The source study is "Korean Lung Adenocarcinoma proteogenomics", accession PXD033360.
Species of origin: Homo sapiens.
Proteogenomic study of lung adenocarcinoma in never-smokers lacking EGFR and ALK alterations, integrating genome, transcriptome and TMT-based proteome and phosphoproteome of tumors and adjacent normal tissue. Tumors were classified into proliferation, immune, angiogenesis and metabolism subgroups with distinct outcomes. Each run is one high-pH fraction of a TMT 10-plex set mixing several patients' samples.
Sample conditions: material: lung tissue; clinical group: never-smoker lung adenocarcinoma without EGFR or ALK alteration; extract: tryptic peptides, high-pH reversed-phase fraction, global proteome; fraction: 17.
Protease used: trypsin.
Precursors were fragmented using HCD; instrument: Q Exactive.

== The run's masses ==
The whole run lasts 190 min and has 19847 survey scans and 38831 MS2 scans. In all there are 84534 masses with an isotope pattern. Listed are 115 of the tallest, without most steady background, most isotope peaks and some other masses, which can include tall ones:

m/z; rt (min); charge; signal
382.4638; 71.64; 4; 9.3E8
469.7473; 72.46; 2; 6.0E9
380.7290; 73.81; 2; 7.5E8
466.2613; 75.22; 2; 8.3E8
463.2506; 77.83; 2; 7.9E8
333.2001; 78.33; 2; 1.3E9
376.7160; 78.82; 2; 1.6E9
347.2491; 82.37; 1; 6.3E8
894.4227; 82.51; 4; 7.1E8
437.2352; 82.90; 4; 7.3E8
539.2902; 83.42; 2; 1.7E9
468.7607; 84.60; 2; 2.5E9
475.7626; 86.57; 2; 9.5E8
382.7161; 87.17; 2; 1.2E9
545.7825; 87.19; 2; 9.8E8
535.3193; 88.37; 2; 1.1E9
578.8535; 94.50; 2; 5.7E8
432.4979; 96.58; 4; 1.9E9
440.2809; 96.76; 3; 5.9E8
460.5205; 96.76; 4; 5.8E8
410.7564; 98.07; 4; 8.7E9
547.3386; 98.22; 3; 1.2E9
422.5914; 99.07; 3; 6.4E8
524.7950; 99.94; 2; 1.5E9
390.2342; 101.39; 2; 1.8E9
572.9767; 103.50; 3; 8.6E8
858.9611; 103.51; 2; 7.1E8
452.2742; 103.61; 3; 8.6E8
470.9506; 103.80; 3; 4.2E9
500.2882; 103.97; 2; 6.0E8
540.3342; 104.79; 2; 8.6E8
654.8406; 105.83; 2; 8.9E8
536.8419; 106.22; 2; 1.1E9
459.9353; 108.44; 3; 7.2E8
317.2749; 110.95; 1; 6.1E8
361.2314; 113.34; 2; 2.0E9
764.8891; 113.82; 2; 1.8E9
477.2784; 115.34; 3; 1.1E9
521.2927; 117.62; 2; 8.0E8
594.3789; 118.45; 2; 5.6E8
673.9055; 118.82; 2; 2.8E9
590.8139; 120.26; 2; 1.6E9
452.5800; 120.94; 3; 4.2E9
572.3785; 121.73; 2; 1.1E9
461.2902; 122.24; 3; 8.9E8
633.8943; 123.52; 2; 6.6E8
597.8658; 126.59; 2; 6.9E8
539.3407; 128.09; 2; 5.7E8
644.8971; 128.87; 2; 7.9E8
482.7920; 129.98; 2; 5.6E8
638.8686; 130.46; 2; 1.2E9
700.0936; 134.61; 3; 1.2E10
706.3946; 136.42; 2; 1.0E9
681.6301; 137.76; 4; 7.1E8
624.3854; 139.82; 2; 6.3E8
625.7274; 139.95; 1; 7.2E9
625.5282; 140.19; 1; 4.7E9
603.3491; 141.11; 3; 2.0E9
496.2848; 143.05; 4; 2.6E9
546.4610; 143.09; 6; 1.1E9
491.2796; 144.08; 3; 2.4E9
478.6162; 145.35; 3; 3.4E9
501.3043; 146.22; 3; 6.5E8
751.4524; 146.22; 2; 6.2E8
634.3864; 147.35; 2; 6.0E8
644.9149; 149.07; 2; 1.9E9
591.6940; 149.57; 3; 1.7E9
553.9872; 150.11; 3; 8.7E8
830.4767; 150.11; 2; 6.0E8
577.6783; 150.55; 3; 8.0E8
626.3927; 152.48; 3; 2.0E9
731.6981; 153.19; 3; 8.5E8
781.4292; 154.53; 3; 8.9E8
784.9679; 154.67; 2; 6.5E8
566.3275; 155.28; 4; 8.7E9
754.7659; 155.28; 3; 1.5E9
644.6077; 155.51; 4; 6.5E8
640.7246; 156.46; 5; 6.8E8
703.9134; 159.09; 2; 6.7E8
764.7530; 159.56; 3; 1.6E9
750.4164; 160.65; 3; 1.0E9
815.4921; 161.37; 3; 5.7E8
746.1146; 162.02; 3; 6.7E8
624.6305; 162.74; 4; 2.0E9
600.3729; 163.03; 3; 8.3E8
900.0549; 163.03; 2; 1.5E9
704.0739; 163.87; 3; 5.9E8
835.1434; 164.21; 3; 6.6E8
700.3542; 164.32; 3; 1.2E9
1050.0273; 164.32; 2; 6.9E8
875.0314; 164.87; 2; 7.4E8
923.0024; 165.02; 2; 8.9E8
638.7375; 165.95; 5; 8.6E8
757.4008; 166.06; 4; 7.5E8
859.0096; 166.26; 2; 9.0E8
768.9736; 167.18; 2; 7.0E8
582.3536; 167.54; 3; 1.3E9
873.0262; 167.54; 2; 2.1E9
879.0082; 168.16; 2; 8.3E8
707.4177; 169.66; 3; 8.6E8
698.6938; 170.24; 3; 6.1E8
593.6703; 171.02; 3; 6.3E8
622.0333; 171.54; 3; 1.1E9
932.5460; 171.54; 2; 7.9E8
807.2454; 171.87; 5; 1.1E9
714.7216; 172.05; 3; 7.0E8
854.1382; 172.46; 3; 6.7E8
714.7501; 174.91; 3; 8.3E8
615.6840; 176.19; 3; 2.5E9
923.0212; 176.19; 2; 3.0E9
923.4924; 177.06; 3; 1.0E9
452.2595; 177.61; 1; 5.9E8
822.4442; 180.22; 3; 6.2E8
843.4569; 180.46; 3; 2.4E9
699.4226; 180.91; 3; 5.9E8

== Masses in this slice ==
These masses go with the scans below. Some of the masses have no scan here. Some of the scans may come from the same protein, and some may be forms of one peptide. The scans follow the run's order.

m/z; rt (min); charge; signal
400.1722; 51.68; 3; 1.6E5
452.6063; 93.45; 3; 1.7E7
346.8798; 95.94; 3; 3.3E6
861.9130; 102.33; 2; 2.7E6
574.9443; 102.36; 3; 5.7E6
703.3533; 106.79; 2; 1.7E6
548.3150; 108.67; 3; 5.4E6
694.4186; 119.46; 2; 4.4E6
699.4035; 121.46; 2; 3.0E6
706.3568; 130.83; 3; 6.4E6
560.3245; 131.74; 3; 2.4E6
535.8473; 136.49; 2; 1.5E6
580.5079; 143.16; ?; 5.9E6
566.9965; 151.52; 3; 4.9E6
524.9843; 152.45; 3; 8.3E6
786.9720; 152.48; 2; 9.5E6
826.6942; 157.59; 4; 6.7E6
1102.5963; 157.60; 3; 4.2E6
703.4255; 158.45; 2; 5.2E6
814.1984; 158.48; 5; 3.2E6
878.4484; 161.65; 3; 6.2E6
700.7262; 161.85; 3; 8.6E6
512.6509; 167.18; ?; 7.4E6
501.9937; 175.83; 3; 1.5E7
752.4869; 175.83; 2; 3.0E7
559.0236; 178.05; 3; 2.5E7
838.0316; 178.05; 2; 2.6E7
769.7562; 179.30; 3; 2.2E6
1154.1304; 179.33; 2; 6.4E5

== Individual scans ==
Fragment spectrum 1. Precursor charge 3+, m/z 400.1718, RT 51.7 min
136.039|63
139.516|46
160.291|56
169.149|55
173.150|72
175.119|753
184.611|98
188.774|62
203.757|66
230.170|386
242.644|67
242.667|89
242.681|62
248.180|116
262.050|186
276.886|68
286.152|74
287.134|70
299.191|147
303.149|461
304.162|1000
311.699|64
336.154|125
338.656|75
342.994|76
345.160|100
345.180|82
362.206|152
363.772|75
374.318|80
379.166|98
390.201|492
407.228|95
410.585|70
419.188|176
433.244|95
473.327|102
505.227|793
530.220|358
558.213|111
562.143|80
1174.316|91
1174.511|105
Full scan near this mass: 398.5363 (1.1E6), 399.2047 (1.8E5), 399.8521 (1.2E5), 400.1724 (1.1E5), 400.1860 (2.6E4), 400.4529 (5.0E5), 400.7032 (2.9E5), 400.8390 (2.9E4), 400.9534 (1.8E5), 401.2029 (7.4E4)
Assignments: no assignments
Best hit: unidentified

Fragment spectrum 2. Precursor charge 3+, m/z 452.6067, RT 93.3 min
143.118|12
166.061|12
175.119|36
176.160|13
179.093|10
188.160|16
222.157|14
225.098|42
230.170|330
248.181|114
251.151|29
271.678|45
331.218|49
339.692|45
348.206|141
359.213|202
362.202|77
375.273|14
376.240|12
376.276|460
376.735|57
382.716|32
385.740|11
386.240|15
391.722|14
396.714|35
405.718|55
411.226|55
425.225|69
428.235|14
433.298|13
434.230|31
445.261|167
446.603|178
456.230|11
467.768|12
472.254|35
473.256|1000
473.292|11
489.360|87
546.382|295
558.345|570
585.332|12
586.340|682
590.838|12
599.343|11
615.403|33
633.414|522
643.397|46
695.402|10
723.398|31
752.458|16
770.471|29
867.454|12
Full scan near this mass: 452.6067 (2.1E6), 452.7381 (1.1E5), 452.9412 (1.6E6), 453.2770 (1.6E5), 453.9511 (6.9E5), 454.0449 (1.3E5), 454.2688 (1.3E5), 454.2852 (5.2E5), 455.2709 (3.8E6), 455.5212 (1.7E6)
Assignments:
  225.098 int. HS
  230.170 cleaved tag
  251.151 int. LH
  331.218 a1
  359.213 b1
  362.202 b4^2
  376.276 y1
  376.735 y5-H2O^2
  385.740 y5^2
  396.714 b5-H2O^2
  405.718 b5^2
  425.225 b6-H2O^2
  434.230 b6^2
  445.261 a2
  446.603 parent-H2O^3
  456.230 b2-NH3
  473.256 b2
  489.360 y2
  546.382 y3
  558.345 a3
  586.340 b3
  615.403 y4-H2O
  633.414 y4
  695.402 a4
  723.398 b4
  752.458 y5-H2O
  770.471 y5
  867.454 b6
Best hit: (tmt)-ENLHSGIK(tmt)
Assignment confidence: near certain
Protein: Probable ATP-dependent RNA helicase DDX60 (DDX60, Q8IY21)

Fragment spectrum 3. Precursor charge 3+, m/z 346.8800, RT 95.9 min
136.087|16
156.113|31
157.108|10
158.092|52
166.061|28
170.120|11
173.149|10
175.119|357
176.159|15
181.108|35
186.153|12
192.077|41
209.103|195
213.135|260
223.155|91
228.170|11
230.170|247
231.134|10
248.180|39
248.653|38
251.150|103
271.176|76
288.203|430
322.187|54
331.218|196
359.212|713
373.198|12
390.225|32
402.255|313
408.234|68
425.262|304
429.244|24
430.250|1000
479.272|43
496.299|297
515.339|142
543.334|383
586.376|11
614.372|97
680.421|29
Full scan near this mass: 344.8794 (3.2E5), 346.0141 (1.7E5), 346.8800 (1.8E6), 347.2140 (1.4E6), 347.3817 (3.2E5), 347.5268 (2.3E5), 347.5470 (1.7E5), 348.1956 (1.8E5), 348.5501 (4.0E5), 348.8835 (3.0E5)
Assignments:
  157.108 y1-H2O
  158.092 y1-NH3
  175.119 y1
  181.108 int. AH-CO
  209.103 int. AH
  213.135 y3^2
  223.155 int. HL-CO
  230.170 cleaved tag
  248.653 y4^2
  251.150 int. HL
  271.176 y2-NH3
  288.203 y2
  322.187 int. LAH
  331.218 a1
  359.212 b1
  402.255 a2
  408.234 y3-NH3
  425.262 y3
  430.250 b2
  479.272 y4-NH3
  496.299 y4
  515.339 a3
  543.334 b3
  586.376 a4
  614.372 b4
  680.421 y6
Best hit: (tmt)-EALAHLR
Assignment confidence: near certain
Protein: Zinc finger and SCAN domain-containing protein 22 (ZSCAN22, P10073) (or a close relative)

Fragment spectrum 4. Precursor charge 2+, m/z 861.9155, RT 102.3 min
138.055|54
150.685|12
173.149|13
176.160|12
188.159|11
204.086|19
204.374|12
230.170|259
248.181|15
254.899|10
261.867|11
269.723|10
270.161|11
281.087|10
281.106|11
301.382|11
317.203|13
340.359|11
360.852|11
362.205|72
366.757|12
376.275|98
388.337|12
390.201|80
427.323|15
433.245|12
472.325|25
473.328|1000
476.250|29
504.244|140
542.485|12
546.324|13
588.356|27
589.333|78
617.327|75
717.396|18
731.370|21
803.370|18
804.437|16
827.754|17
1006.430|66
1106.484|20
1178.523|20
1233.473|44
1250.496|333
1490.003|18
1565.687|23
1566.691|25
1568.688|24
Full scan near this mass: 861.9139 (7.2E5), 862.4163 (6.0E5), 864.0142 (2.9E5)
Assignments:
  230.170 cleaved tag
  362.205 a1
  376.275 y1
  390.201 b1
  473.328 y2
  476.250 a2
  504.244 b2
  588.356 y3
  589.333 a3
  617.327 b3
  717.396 y4
  731.370 b4
  1006.430 b6
  1233.473 b8-NH3
  1250.496 b8
Best hit: (tmt)-C(cam)NINC(cam)DEDPK(tmt)
Assignment confidence: near certain
Protein: Alpha-N-acetylgalactosaminidase (NAGA, P17050)

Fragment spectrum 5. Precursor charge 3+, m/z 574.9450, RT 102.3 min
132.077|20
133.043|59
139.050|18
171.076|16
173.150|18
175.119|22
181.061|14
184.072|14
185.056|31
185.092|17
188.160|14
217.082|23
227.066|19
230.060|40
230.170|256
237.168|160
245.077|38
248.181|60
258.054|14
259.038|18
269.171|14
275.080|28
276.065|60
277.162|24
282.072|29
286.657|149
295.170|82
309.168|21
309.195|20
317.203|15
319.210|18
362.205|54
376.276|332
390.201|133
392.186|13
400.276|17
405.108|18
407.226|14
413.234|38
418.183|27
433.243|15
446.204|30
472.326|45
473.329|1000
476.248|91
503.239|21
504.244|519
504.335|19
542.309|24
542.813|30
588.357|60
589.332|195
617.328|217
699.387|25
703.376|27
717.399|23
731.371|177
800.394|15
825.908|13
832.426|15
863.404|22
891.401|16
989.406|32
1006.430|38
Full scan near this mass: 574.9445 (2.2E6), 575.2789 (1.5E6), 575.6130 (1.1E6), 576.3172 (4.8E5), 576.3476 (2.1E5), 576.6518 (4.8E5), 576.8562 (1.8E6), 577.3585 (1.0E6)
The same neutral mass as scan 4, in a different charge state and at about the same time. The peaks in common include that scan's b2, b3, b4, b6, y1, y2, y3 and y4.
Assignments:
  133.043 immonium C(cam)
  217.082 int. DE-CO
  227.066 int. DE-H2O
  230.170 cleaved tag
  237.168 y2^2
  245.077 int. DE
  275.080 int. NC(cam)
  276.065 int. C(cam)D
  362.205 a1
  376.276 y1
  390.201 b1
  405.108 int. C(cam)DE
  473.329 y2
  476.248 a2
  504.244 b2
  588.357 y3
  589.332 a3
  617.328 b3
  699.387 y4-H2O
  703.376 a4
  717.399 y4
  731.371 b4
  832.426 y5
  863.404 a5
  891.401 b5
  989.406 b6-NH3
  1006.430 b6
Best hit: (tmt)-C(cam)NINC(cam)DEDPK(tmt)
Assignment confidence: near certain
Protein: Alpha-N-acetylgalactosaminidase (NAGA, P17050)

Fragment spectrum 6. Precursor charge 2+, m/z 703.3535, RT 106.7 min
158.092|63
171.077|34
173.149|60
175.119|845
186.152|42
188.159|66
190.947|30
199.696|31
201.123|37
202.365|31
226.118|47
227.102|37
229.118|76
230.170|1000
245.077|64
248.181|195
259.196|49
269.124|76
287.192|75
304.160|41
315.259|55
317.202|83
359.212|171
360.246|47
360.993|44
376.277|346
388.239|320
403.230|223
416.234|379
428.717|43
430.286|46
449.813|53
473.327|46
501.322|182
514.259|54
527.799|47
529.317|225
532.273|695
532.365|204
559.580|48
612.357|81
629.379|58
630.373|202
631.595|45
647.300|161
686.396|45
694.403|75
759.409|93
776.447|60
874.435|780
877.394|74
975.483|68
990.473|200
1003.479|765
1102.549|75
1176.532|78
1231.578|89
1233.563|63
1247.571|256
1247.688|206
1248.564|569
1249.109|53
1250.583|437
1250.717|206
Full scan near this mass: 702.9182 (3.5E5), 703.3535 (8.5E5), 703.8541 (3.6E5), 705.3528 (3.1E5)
Assignments:
  158.092 y1-NH3
  175.119 y1
  201.123 int. EV-CO
  229.118 int. EV
  230.170 cleaved tag
  245.077 int. ED
  259.196 a1
  287.192 b1
  304.160 y2
  388.239 a2
  403.230 y3
  416.234 b2
  501.322 a3
  514.259 y4-H2O
  529.317 b3
  532.273 y4
  612.357 b4-H2O
  647.300 y5
  759.409 b5
  874.435 b6
  877.394 y7
  975.483 a7
  990.473 y8
  1003.479 b7
  1102.549 b8
  1231.578 b9
Best hit: (tmt)-GELTEDEVER
Assignment confidence: near certain
Protein: Small ribosomal subunit protein uS13 (RPS18, P62269)

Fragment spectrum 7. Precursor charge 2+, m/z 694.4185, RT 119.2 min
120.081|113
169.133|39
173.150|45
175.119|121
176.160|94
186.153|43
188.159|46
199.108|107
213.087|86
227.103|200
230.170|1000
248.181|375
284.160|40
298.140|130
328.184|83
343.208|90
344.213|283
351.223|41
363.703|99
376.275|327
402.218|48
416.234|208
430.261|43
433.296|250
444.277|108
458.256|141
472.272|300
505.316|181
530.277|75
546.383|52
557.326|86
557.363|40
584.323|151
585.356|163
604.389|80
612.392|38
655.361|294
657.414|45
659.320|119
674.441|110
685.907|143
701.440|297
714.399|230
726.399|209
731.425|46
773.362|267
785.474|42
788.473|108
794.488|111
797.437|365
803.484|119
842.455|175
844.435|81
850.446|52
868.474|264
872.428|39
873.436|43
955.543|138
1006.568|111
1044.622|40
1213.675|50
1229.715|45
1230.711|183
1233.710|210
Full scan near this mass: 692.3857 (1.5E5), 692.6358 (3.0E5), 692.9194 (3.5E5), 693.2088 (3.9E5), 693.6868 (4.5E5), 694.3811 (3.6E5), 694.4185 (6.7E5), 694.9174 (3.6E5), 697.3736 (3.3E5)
Assignments:
  230.170 cleaved tag
  344.213 b1
  376.275 y1
  433.296 y2
  444.277 a2
  472.272 b2
  546.383 y3
  557.363 a3
  585.356 b3
  657.414 y4-NH3
  674.441 y4
  685.907 parent-NH3^2
  714.399 b4
  785.474 y5-H2O
  803.484 y5
  842.455 b5
  955.543 b6
  1044.622 y7
Best hit: (tmt)-NQIEQLGK(tmt)
Assignment confidence: near certain
Protein: Alpha-aminoadipic semialdehyde synthase, mitochondrial (AASS, Q9UDR5)

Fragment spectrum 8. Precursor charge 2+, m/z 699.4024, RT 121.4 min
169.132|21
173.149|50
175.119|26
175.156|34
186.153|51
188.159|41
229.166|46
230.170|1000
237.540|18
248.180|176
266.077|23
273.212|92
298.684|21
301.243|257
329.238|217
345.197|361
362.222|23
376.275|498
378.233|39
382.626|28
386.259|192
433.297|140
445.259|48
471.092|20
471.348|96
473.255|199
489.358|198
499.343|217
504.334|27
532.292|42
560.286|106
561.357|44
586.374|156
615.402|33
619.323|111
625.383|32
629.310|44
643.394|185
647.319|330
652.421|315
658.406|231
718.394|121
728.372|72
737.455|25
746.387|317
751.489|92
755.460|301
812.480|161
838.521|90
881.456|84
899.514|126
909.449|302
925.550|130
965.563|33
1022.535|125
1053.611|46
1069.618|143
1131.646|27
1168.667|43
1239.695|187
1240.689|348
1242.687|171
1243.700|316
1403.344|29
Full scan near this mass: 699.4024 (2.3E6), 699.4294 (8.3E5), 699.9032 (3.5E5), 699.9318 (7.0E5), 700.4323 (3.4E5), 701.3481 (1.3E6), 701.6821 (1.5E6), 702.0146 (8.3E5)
Assignments:
  230.170 cleaved tag
  345.197 b1
  376.275 y1
  445.259 a2
  471.348 y2-H2O
  473.255 b2
  489.358 y2
  532.292 a3
  560.286 b3
  619.323 a4
  629.310 b4-H2O
  647.319 b4
  652.421 y3
  718.394 a5
  728.372 b5-H2O
  746.387 b5
  751.489 y4
  838.521 y5
  881.456 a6
  909.449 b6
  925.550 y6
  1022.535 b7
  1053.611 y7
Best hit: (tmt)-DQSSVYLK(tmt)
Assignment confidence: near certain
Protein: Huntingtin (HTT, P42858)

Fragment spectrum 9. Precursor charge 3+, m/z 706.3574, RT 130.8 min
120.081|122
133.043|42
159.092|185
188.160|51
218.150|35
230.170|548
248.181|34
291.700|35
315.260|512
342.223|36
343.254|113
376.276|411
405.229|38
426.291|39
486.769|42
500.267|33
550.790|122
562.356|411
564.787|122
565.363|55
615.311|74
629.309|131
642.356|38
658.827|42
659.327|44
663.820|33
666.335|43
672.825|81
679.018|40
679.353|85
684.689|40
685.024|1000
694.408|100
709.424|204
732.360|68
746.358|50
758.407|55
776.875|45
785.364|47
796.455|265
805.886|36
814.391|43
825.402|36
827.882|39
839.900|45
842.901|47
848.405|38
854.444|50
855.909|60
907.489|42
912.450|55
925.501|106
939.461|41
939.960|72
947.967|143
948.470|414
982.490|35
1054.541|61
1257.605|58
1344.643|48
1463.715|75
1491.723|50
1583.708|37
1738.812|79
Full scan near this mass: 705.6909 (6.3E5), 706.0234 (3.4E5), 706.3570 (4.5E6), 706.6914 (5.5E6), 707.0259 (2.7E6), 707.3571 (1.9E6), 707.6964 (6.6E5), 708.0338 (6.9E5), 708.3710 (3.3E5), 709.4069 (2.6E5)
Assignments:
  120.081 immonium F
  133.043 immonium C(cam)
  159.092 immonium W
  230.170 cleaved tag
  315.260 a1
  343.254 b1
  376.276 y1
  426.291 b2-CH4SO
  562.356 y2
  685.024 parent-CH4SO^3
  709.424 y3
  758.407 b4-NH3
  796.455 y4
  814.391 y10^2
  907.489 y5-H2O
  925.501 y5
  1054.541 y6
  1257.605 b8-CH4SO
  1344.643 b9-CH4SO
Best hit: (tmt)-IM(ox)REC(cam)QEESFWK(tmt)
Assignment confidence: near certain
Protein: OCIA domain-containing protein 2 (OCIAD2, Q56VL3)

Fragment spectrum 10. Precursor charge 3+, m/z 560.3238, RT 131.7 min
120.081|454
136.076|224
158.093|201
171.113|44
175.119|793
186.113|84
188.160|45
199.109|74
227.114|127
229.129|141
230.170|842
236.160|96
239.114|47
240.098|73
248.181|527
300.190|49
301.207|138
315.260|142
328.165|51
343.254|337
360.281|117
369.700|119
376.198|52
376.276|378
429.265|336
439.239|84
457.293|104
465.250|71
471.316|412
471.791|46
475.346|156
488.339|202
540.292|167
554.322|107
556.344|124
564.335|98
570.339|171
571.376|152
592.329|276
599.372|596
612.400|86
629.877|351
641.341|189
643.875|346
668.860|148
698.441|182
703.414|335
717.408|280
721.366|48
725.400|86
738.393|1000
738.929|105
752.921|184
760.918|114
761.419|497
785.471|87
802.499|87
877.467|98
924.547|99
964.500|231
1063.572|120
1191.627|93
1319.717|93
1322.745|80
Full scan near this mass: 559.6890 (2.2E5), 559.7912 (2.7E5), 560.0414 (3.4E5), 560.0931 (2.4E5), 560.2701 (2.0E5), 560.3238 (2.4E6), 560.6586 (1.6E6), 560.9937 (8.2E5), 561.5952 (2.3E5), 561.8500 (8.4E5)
Assignments:
  120.081 immonium F
  158.093 y1-NH3
  171.113 int. PT-CO
  175.119 y1
  199.109 int. PT
  229.129 y2-NH3
  230.170 cleaved tag
  315.260 a1
  343.254 b1
  369.700 y6^2
  376.198 y3-NH3
  439.239 y7-NH3^2
  471.316 b2
  540.292 y4
  554.322 parent-H2O^3
  570.339 b8^2
  571.376 a3
  599.372 b3
  641.341 y5
  643.875 b9^2
  668.860 y11^2
  698.441 b4
  717.408 b10^2
  721.366 y6-NH3
  738.393 y6
  752.921 b11^2
  785.471 b5
  877.467 y7-NH3
  924.547 b6-NH3
  964.500 y8-NH3
  1063.572 y9-NH3
  1191.627 y10-NH3
Best hit: (tmt)-LQQVSRPTFFAR
Assignment confidence: near certain
Protein: Xylosyltransferase 2 (XYLT2, Q9H1B5)

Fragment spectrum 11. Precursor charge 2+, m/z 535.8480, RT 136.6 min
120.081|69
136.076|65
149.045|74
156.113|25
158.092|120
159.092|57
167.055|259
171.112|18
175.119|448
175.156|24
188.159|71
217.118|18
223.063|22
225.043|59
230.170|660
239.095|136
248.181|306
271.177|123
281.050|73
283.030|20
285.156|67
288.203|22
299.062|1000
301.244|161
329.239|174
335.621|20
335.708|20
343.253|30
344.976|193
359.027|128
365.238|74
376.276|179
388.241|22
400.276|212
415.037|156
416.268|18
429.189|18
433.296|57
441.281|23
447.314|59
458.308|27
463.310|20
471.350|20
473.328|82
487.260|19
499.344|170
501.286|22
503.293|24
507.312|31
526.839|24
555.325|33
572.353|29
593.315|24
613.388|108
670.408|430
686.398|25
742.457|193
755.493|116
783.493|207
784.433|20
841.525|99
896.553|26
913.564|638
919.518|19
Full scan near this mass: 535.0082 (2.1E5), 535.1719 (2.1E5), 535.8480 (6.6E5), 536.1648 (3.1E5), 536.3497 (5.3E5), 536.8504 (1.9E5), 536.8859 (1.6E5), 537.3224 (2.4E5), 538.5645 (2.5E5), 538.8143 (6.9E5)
Assignments:
  158.092 y1-NH3
  175.119 y1
  230.170 cleaved tag
  271.177 y2-NH3
  285.156 int. AVN
  288.203 y2
  301.244 a1
  329.239 b1
  400.276 b2
  441.281 y4-NH3
  458.308 y4
  471.350 a3
  499.344 b3
  526.839 parent-H2O^2
  555.325 y5-NH3
  572.353 y5
  613.388 b4
  670.408 b5
  742.457 y7
  755.493 a6
  783.493 b6
Best hit: (tmt)-VAVNGLLR
Assignment confidence: near certain
Protein: Cartilage intermediate layer protein 2 (CILP2, Q8IUL8)

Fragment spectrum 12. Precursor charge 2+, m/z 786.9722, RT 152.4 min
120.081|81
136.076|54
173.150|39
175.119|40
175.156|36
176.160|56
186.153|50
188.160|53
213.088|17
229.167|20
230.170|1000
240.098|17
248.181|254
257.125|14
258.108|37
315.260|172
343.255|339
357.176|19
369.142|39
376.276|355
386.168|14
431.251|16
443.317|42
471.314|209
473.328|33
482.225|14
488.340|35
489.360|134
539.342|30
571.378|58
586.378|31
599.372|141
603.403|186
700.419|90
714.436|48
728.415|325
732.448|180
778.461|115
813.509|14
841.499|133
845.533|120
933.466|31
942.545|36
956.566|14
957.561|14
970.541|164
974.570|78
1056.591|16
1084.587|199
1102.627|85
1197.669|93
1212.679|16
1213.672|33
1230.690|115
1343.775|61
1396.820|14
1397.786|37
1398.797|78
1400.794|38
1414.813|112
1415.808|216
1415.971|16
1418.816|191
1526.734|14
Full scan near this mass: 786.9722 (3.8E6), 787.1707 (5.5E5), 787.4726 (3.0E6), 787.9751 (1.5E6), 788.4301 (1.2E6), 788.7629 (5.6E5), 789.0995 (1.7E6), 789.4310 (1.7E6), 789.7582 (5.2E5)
Assignments:
  230.170 cleaved tag
  240.098 int. QE-H2O
  257.125 int. QQ
  258.108 int. QE
  315.260 a1
  343.255 b1
  357.176 int. IEN
  376.276 y1
  386.168 int. QQE
  443.317 a2
  471.314 b2
  489.360 y2
  571.378 a3
  586.378 y3-NH3
  599.372 b3
  603.403 y3
  700.419 a4
  714.436 y4-H2O
  728.415 b4
  732.448 y4
  778.461 parent-NH3^2
  813.509 a5
  841.499 b5
  845.533 y5
  942.545 a6
  956.566 y6-H2O
  957.561 y6-H2O+i
  970.541 b6
  974.570 y6
  1056.591 a7
  1084.587 b7
  1102.627 y7
  1197.669 b8
  1212.679 y8-H2O
  1213.672 y8-NH3
  1230.690 y8
Best hit: (tmt)-LQQEIENLK(tmt)
Assignment confidence: very likely
Lower-ranked matches: (tmt)-LQQELENLK(tmt) - long shot
Protein: Coiled-coil domain-containing protein 93 (CCDC93, Q567U6) (or a close relative)

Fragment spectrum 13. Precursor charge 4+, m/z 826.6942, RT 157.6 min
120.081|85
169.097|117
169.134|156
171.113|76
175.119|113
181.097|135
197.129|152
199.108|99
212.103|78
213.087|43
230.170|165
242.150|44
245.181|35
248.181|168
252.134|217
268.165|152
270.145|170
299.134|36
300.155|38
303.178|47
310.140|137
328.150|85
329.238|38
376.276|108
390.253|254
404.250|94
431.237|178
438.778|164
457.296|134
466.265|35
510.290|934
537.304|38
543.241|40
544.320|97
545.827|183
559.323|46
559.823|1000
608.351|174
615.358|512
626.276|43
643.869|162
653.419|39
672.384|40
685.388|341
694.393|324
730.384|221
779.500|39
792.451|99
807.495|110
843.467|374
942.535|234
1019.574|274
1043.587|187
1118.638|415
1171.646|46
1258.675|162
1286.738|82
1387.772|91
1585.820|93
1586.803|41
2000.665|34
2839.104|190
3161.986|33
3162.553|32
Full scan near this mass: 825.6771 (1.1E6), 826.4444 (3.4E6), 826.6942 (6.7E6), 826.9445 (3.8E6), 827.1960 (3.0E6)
Assignments:
  175.119 y1
  230.170 cleaved tag
  252.134 int. PAT-H2O
  268.165 int. VPA
  270.145 int. PAT
  300.155 int. LDA
  303.178 y2
  310.140 int. PTE-H2O
  328.150 int. PTE
  329.238 b1
  431.237 y3
  457.296 b2
  466.265 int. PATPV
  537.304 int. PATPVA
  543.241 int. PTESQ
  544.320 y4
  615.358 y5
  653.419 b4
  730.384 y6
  807.495 b6-CH4SO
  843.467 y7
  942.535 y8
  1019.574 b8-CH4SO
  1043.587 y9
  1118.638 b9-CH4SO
  1171.646 y10
  1258.675 y11
  1286.738 b11-CH4SO
  1387.772 b12-CH4SO
  1585.820 y14
Best hit: (tmt)-VQPVM(ox)APDVPATPVAPTESQTVLDALQQR
Assignment confidence: near certain
Protein: Coiled-coil and C2 domain-containing protein 1B (CC2D1B, Q5T0F9)

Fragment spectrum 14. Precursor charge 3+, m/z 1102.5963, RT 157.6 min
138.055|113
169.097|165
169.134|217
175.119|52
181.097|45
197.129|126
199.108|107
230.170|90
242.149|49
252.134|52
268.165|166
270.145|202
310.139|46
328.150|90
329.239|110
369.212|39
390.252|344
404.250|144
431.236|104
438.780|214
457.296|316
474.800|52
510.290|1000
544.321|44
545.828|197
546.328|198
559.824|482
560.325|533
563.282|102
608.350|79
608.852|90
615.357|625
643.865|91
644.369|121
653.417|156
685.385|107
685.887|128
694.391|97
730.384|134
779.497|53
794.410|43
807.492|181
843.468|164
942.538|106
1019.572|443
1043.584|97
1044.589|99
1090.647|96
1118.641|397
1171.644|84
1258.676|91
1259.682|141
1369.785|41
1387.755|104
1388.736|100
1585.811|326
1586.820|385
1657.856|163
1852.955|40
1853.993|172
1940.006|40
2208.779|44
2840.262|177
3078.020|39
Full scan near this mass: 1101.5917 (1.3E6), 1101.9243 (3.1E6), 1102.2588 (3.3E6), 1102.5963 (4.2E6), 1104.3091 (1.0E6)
Assignments:
  175.119 y1
  230.170 cleaved tag
  252.134 int. PAT-H2O
  268.165 int. VPA
  270.145 int. PAT
  310.139 int. PTE-H2O
  328.150 int. PTE
  329.239 b1
  369.212 int. VPAT
  431.236 y3
  457.296 b2
  544.321 y4
  615.357 y5
  653.417 b4
  730.384 y6
  807.492 b6-CH4SO
  843.468 y7
  942.538 y8
  1019.572 b8-CH4SO
  1043.584 y9
  1044.589 y9+i
  1118.641 b9-CH4SO
  1171.644 y10
  1258.676 y11
  1259.682 y11+i
  1585.811 y14
  1586.820 y14+i
Best hit: (tmt)-VQPVM(ox)APDVPATPVAPTESQTVLDALQQR picked at isotope +2
Assignment confidence: likely
Protein: Coiled-coil and C2 domain-containing protein 1B (CC2D1B, Q5T0F9), if the peptide is right

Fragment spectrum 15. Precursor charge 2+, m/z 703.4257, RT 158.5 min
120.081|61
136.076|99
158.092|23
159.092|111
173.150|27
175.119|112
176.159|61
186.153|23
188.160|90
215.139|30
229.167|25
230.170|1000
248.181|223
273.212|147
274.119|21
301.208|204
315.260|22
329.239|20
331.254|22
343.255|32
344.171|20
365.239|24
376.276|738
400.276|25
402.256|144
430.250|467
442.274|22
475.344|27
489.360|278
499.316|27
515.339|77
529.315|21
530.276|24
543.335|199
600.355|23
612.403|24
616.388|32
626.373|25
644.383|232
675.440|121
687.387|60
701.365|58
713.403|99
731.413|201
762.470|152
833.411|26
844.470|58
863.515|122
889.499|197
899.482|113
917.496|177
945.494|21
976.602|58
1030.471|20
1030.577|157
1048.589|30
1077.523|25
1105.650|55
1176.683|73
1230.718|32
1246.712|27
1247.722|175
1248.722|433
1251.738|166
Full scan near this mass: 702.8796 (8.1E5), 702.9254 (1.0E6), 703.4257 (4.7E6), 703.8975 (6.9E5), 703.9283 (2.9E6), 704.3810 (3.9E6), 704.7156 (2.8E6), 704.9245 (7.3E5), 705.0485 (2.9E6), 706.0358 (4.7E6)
Assignments:
  159.092 immonium W
  215.139 int. LT
  230.170 cleaved tag
  273.212 a1
  274.119 int. SW
  301.208 b1
  376.276 y1
  402.256 a2
  430.250 b2
  489.360 y2
  515.339 a3
  543.335 b3
  616.388 a4
  626.373 b4-H2O
  644.383 b4
  675.440 y3
  713.403 b5-H2O
  731.413 b5
  762.470 y4
  863.515 y5
  889.499 a6
  899.482 b6-H2O
  917.496 b6
  976.602 y6
  1030.577 b7
  1105.650 y7
Best hit: (tmt)-AELTSWIK(tmt)
Assignment confidence: near certain
Protein: Probable ATP-dependent RNA helicase DDX60 (DDX60, Q8IY21)

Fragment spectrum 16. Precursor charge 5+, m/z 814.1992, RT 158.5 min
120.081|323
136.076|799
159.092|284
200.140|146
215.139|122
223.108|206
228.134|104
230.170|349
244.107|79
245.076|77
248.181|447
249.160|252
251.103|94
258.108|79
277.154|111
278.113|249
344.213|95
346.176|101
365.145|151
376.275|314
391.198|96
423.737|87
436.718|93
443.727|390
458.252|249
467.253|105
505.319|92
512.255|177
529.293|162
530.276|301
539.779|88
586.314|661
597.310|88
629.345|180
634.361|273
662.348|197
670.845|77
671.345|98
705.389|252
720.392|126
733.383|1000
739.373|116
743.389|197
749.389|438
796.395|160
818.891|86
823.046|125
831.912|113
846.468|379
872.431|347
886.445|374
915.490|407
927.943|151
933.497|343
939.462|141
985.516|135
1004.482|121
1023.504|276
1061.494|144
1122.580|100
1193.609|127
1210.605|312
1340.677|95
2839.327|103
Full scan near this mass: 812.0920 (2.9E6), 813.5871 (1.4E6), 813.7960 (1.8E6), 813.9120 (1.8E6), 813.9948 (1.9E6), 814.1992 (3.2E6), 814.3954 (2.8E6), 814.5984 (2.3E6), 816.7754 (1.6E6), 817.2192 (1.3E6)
Assignments:
  120.081 immonium F
  136.076 immonium Y
  159.092 immonium W
  200.140 int. NI-CO
  215.139 int. LT
  223.108 int. SY-CO
  228.134 int. NI
  230.170 cleaved tag
  244.107 int. GW
  245.076 int. DE
  249.160 int. IY-CO
  251.103 int. SY
  277.154 int. IY
  278.113 int. YN
  344.213 b1
  365.145 int. SYN
  376.275 y1
  391.198 int. YNI
  443.727 y5^2
  458.252 b2
  505.319 y2
  512.255 y6^2
  529.293 b3
  586.314 b4
  597.310 y8^2
  634.361 y3
  670.845 y9^2
  671.345 y9^2+i
  705.389 a5
  733.383 b5
  739.373 y10^2
  749.389 y4
  796.395 y11^2
  831.912 y12^2
  846.468 b6
  886.445 y5
  915.490 b7-H2O
  933.497 b7
  939.462 y14^2
  1023.504 y6
  1061.494 y16^2
  1122.580 y7
  1193.609 y8
  1210.605 b9
  1340.677 y9
Best hit: (tmt)-NNAGFLSYNIYLTGWDESQANHFAVHHDEEK(tmt) picked at isotope +2
Assignment confidence: near certain
Protein: NADPH oxidase 2 (CYBB, P04839)

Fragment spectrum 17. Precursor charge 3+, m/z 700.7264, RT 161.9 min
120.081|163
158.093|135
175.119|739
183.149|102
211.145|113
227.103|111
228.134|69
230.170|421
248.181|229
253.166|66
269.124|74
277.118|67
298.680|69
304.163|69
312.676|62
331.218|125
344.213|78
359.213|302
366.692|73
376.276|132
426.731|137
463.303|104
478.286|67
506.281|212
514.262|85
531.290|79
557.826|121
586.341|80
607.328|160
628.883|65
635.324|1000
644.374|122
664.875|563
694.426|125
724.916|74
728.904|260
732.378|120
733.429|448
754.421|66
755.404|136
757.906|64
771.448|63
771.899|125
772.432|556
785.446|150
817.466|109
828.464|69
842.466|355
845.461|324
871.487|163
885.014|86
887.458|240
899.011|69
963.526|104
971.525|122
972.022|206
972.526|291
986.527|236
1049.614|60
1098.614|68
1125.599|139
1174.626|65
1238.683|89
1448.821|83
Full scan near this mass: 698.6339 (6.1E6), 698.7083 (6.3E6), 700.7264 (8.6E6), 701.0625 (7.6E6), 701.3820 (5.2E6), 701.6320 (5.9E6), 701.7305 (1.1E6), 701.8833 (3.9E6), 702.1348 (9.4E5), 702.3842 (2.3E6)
Assignments:
  120.081 immonium F
  158.093 y1-NH3
  175.119 y1
  183.149 int. PL-CO
  211.145 int. PL
  227.103 int. EP
  228.134 int. LN
  230.170 cleaved tag
  277.118 int. FE
  304.163 y2
  331.218 a1
  359.213 b1
  478.286 a2
  506.281 b2
  514.262 y4-NH3
  531.290 y4
  557.826 b7^2
  607.328 a3
  635.324 b3
  644.374 y5
  664.875 b9^2
  694.426 int. PLLRVD
  724.916 y12-NH3^2
  728.904 b10^2
  732.378 b4
  733.429 y12^2
  754.421 y6-H2O
  755.404 y6-NH3
  772.432 y6
  785.446 b11^2
  817.466 a5
  842.466 b12^2
  845.461 b5
  871.487 y14^2
  887.458 y7
  899.011 b13^2
  963.526 b14^2
  986.527 y8
  1125.599 y9-NH3
  1238.683 y10-NH3
  1448.821 y12-NH3
Best hit: (tmt)-EFEPLLRVDQLNLER
Assignment confidence: near certain
Protein: Phosphatidylinositol 3,4,5-trisphosphate 5-phosphatase 2 (INPPL1, O15357)

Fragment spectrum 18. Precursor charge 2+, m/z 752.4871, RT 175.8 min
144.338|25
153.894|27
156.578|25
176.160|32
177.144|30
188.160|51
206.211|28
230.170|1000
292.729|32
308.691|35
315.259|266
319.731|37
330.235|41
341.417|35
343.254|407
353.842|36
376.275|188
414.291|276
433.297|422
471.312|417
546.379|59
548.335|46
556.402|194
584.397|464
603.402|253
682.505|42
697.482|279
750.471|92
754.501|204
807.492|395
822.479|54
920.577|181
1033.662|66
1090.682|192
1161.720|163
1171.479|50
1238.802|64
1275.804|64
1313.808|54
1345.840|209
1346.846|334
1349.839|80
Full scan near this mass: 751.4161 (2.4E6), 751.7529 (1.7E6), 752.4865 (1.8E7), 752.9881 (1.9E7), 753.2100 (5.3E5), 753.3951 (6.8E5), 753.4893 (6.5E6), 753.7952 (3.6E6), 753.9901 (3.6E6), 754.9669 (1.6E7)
Assignments:
  230.170 cleaved tag
  315.259 a1
  343.254 b1
  376.275 y1
  414.291 b2
  433.297 y2
  471.312 b3
  546.379 y3
  556.402 a4
  584.397 b4
  603.402 y4
  697.482 b5
  750.471 y5
  754.501 b6
  807.492 y6
  920.577 y7
  1033.662 y8
  1090.682 y9
  1161.720 y10
Best hit: (tmt)-LAGLLGFGLGK(tmt)
Assignment confidence: near certain
Protein: OCIA domain-containing protein 2 (OCIAD2, Q56VL3)

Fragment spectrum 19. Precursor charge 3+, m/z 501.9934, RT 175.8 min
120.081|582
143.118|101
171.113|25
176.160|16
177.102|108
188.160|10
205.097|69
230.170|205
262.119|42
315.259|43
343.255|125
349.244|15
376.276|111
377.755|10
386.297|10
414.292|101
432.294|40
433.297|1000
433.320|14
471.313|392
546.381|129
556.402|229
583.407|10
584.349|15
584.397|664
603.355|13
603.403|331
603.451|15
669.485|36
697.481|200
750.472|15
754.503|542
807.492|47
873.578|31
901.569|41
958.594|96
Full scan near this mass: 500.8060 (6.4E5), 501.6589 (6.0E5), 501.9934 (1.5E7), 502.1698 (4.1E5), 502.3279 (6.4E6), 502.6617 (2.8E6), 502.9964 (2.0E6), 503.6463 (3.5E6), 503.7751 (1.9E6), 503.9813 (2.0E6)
The same neutral mass as scan 18, in a different charge state and at about the same time. The peaks in common include that scan's b5, b6, y1, y2, y3, y4, y5 and y6.
Assignments:
  120.081 immonium F
  143.118 int. GL-CO
  171.113 int. GL
  177.102 int. GF-CO
  205.097 int. GF
  230.170 cleaved tag
  262.119 int. GFG
  315.259 a1
  343.255 b1
  376.276 y1
  386.297 a2
  414.292 b2
  433.297 y2
  471.313 b3
  546.381 y3
  556.402 a4
  584.397 b4
  603.403 y4
  669.485 a5
  697.481 b5
  750.472 y5
  754.503 b6
  807.492 y6
  873.578 a7
  901.569 b7
  958.594 b8
Best hit: (tmt)-LAGLLGFGLGK(tmt)
Assignment confidence: near certain
Protein: OCIA domain-containing protein 2 (OCIAD2, Q56VL3)

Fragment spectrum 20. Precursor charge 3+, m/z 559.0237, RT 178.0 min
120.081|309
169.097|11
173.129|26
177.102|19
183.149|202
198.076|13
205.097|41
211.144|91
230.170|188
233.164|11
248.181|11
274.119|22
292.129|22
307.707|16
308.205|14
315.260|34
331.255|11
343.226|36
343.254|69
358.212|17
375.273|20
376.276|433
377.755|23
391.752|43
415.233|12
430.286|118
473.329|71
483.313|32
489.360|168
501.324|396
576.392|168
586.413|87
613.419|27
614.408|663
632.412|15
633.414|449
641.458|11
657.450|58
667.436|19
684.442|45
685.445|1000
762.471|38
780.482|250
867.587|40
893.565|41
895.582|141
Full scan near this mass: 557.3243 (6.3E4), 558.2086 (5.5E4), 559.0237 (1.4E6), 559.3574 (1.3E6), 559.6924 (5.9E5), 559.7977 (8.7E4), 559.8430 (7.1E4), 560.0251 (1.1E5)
Assignments:
  120.081 immonium F
  169.097 int. AP
  177.102 int. FG-CO
  183.149 int. PL-CO
  205.097 int. FG
  211.144 int. PL
  230.170 cleaved tag
  274.119 int. FGS-H2O
  292.129 int. FGS
  308.205 y4-H2O^2
  315.260 a1
  343.254 b1
  358.212 int. PLF
  376.276 y1
  415.233 int. PLFG
  430.286 b2
  473.329 a3
  483.313 b3-H2O
  489.360 y2
  501.324 b3
  576.392 y3
  586.413 a4
  614.408 b4
  633.414 y4
  657.450 a5
  667.436 b5-H2O
  685.445 b5
  762.471 y5-H2O
  780.482 y5
  867.587 a7
  893.565 y6
  895.582 b7
Best hit: (tmt)-LSALAPLFGSLK(tmt)
Assignment confidence: near certain
Protein: Probable ATP-dependent RNA helicase DDX60 (DDX60, Q8IY21)

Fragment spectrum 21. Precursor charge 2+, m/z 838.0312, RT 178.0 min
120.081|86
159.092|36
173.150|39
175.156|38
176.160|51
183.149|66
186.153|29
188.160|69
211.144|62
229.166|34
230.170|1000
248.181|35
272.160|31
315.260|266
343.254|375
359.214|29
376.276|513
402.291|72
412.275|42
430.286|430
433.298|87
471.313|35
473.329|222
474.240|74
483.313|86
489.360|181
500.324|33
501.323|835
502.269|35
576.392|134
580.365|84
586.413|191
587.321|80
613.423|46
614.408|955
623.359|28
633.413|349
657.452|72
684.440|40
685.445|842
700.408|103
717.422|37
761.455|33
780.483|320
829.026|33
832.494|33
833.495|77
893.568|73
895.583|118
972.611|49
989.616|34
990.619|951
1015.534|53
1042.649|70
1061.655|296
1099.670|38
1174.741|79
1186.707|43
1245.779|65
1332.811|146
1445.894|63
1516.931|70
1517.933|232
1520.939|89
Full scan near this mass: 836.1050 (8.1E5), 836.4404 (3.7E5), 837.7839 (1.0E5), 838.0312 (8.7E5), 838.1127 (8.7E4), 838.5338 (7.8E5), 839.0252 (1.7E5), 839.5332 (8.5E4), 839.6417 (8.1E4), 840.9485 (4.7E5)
Same neutral mass as scan 20, at another charge and at about the same time. Shared peaks include scan 20's b5, b7, y1, y2, y3, y4, y5 and y6.
Assignments:
  120.081 immonium F
  183.149 int. PL-CO
  211.144 int. PL
  230.170 cleaved tag
  272.160 int. SAL
  315.260 a1
  343.254 b1
  376.276 y1
  402.291 a2
  412.275 b2-H2O
  430.286 b2
  473.329 a3
  483.313 b3-H2O
  489.360 y2
  501.323 b3
  502.269 int. PLFGS
  576.392 y3
  586.413 a4
  614.408 b4
  633.413 y4
  657.452 a5
  685.445 b5
  780.483 y5
  829.026 parent-H2O^2
  893.568 y6
  895.583 b7
  972.611 y7-H2O
  990.619 y7
  1042.649 b8
  1061.655 y8
  1099.670 b9
  1174.741 y9
  1186.707 b10
  1245.779 y10
  1332.811 y11
Best hit: (tmt)-LSALAPLFGSLK(tmt)
Assignment confidence: near certain
Protein: Probable ATP-dependent RNA helicase DDX60 (DDX60, Q8IY21)

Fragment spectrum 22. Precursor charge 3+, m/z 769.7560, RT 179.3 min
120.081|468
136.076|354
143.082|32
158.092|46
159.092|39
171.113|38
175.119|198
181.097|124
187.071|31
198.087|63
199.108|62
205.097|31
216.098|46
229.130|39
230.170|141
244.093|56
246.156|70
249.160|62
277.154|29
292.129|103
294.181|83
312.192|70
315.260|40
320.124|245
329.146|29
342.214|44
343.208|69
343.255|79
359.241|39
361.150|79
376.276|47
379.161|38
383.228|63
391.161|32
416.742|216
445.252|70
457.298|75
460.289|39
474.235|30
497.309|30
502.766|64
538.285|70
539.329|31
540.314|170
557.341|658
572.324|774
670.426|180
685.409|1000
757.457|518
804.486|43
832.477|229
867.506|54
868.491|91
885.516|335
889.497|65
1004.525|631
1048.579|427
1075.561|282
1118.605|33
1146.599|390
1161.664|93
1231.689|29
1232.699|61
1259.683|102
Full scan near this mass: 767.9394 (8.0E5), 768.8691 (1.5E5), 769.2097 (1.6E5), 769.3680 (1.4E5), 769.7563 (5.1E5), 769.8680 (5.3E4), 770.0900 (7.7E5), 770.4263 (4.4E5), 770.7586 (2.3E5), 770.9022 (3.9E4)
Assignments:
  120.081 immonium F
  136.076 immonium Y
  143.082 int. AA
  158.092 y1-NH3
  171.113 int. PT-CO
  175.119 y1
  181.097 int. PT-H2O
  187.071 int. DA
  198.087 int. QS-H2O
  199.108 int. PT
  205.097 int. FG
  216.098 int. QS
  229.130 y2-NH3
  230.170 cleaved tag
  244.093 int. GDA
  246.156 y2
  249.160 int. LY-CO
  277.154 int. LY
  292.129 int. YQ
  294.181 int. LPT-H2O
  312.192 int. LPT
  315.260 a1
  320.124 int. FGD
  342.214 y3-NH3
  343.255 b1
  359.241 y3
  361.150 int. YQS-H2O
  379.161 int. YQS
  383.228 int. PTLA
  391.161 int. FGDA
  457.298 b2
  460.289 y4
  539.329 y5-H2O
  540.314 y5-NH3
  557.341 y5
  572.324 b3
  670.426 y6
  685.409 b4
  757.457 y7
  804.486 a5
  832.477 b5
  867.506 y8-H2O
  868.491 y8-NH3
  885.516 y8
  889.497 b6
  1004.525 b7
  1048.579 y9
  1075.561 b8
  1118.605 a9
  1146.599 b9
  1161.664 y10
  1231.689 a10
  1232.699 y11
  1259.683 b10
Best hit: (tmt)-LNDLFGDAALYQSLPTLAR
Assignment confidence: near certain
Protein: Huntingtin (HTT, P42858)

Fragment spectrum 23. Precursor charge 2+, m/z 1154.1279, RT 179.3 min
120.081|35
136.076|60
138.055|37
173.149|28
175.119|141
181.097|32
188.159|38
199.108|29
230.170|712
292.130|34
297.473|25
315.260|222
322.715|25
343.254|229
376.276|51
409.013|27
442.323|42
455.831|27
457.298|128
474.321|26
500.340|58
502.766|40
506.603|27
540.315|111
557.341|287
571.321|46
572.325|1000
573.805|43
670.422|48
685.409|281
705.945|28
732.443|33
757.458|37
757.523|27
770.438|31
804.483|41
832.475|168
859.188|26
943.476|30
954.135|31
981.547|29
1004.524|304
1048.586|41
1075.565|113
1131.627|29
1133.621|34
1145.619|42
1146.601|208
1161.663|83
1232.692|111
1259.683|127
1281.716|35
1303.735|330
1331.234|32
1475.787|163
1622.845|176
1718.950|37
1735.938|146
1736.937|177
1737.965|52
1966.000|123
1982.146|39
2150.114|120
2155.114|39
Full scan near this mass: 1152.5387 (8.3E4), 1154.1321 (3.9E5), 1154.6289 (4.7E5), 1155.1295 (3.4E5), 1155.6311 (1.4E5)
Same neutral mass as scan 22, in a different charge state and at about the same time. Shared peaks include scan 22's b10, y1, y5, y6, y7, y9, y10 and y11.
Assignments:
  120.081 immonium F
  136.076 immonium Y
  175.119 y1
  181.097 int. PT-H2O
  199.108 int. PT
  230.170 cleaved tag
  292.130 int. YQ
  315.260 a1
  343.254 b1
  457.298 b2
  540.315 y5-NH3
  557.341 y5
  572.325 b3
  670.422 y6
  685.409 b4
  757.458 y7
  804.483 a5
  832.475 b5
  1004.524 b7
  1048.586 y9
  1075.565 b8
  1145.619 parent-NH3^2
  1146.601 b9
  1161.663 y10
  1232.692 y11
  1259.683 b10
  1303.735 y12
  1475.787 y14
  1622.845 y15
  1735.938 y16
  1736.937 y16+i
Best hit: (tmt)-LNDLFGDAALYQSLPTLAR
Assignment confidence: near certain
Protein: Huntingtin (HTT, P42858)

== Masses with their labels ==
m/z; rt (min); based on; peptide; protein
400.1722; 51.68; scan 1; unassigned; -
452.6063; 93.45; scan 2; (tmt)-ENLHSGIK(tmt); DDX60
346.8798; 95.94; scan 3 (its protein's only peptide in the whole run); (tmt)-EALAHLR; ZSCAN22 (or a close relative) (rests on one peptide)
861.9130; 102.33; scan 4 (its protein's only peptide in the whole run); (tmt)-C(cam)NINC(cam)DEDPK(tmt); NAGA (rests on one peptide)
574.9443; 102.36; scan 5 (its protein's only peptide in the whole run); (tmt)-C(cam)NINC(cam)DEDPK(tmt); NAGA (rests on one peptide)
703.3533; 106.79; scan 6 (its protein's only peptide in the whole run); (tmt)-GELTEDEVER; RPS18 (rests on one peptide)
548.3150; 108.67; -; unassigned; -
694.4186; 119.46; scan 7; (tmt)-NQIEQLGK(tmt); AASS
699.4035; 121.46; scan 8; (tmt)-DQSSVYLK(tmt); HTT
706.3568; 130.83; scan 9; (tmt)-IM(ox)REC(cam)QEESFWK(tmt); OCIAD2
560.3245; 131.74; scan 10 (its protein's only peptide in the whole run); (tmt)-LQQVSRPTFFAR; XYLT2 (rests on one peptide)
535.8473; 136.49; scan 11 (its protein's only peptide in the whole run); (tmt)-VAVNGLLR; CILP2 (rests on one peptide)
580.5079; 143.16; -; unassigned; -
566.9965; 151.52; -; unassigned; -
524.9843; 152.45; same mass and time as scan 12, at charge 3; (tmt)-LQQEIENLK(tmt); CCDC93 (or a close relative)
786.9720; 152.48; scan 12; (tmt)-LQQEIENLK(tmt); CCDC93 (or a close relative)
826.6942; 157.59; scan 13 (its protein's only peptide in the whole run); (tmt)-VQPVM(ox)APDVPATPVAPTESQTVLDALQQR; CC2D1B (rests on one peptide)
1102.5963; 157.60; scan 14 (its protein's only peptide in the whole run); (tmt)-VQPVM(ox)APDVPATPVAPTESQTVLDALQQR picked at isotope +2 (uncertain); CC2D1B, if the peptide is right (rests on one peptide)
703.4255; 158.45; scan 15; (tmt)-AELTSWIK(tmt); DDX60
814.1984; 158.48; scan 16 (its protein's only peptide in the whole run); (tmt)-NNAGFLSYNIYLTGWDESQANHFAVHHDEEK(tmt) picked at isotope +2; CYBB (rests on one peptide)
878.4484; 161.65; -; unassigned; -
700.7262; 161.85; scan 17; (tmt)-EFEPLLRVDQLNLER; INPPL1
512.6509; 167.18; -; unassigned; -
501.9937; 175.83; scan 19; (tmt)-LAGLLGFGLGK(tmt); OCIAD2
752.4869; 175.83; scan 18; (tmt)-LAGLLGFGLGK(tmt); OCIAD2
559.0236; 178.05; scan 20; (tmt)-LSALAPLFGSLK(tmt); DDX60
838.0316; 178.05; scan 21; (tmt)-LSALAPLFGSLK(tmt); DDX60
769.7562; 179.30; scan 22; (tmt)-LNDLFGDAALYQSLPTLAR; HTT
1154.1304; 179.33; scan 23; (tmt)-LNDLFGDAALYQSLPTLAR; HTT

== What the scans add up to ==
- Scans 2, 15, 20 and 21: 3 peptides of Probable ATP-dependent RNA helicase DDX60 (DDX60, Q8IY21). These scans cover residues 223-234, 614-621 and 1078-1085 of its 1712 residues.
- Scans 8, 22 and 23: 2 peptides of Huntingtin (HTT, P42858). These scans cover residues 956-963 and 2205-2223 of its 3142 residues.
- Scans 9, 18 and 19: 2 peptides of OCIA domain-containing protein 2 (OCIAD2, Q56VL3). These scans cover residues 42-53 and 89-99 of its 154 residues.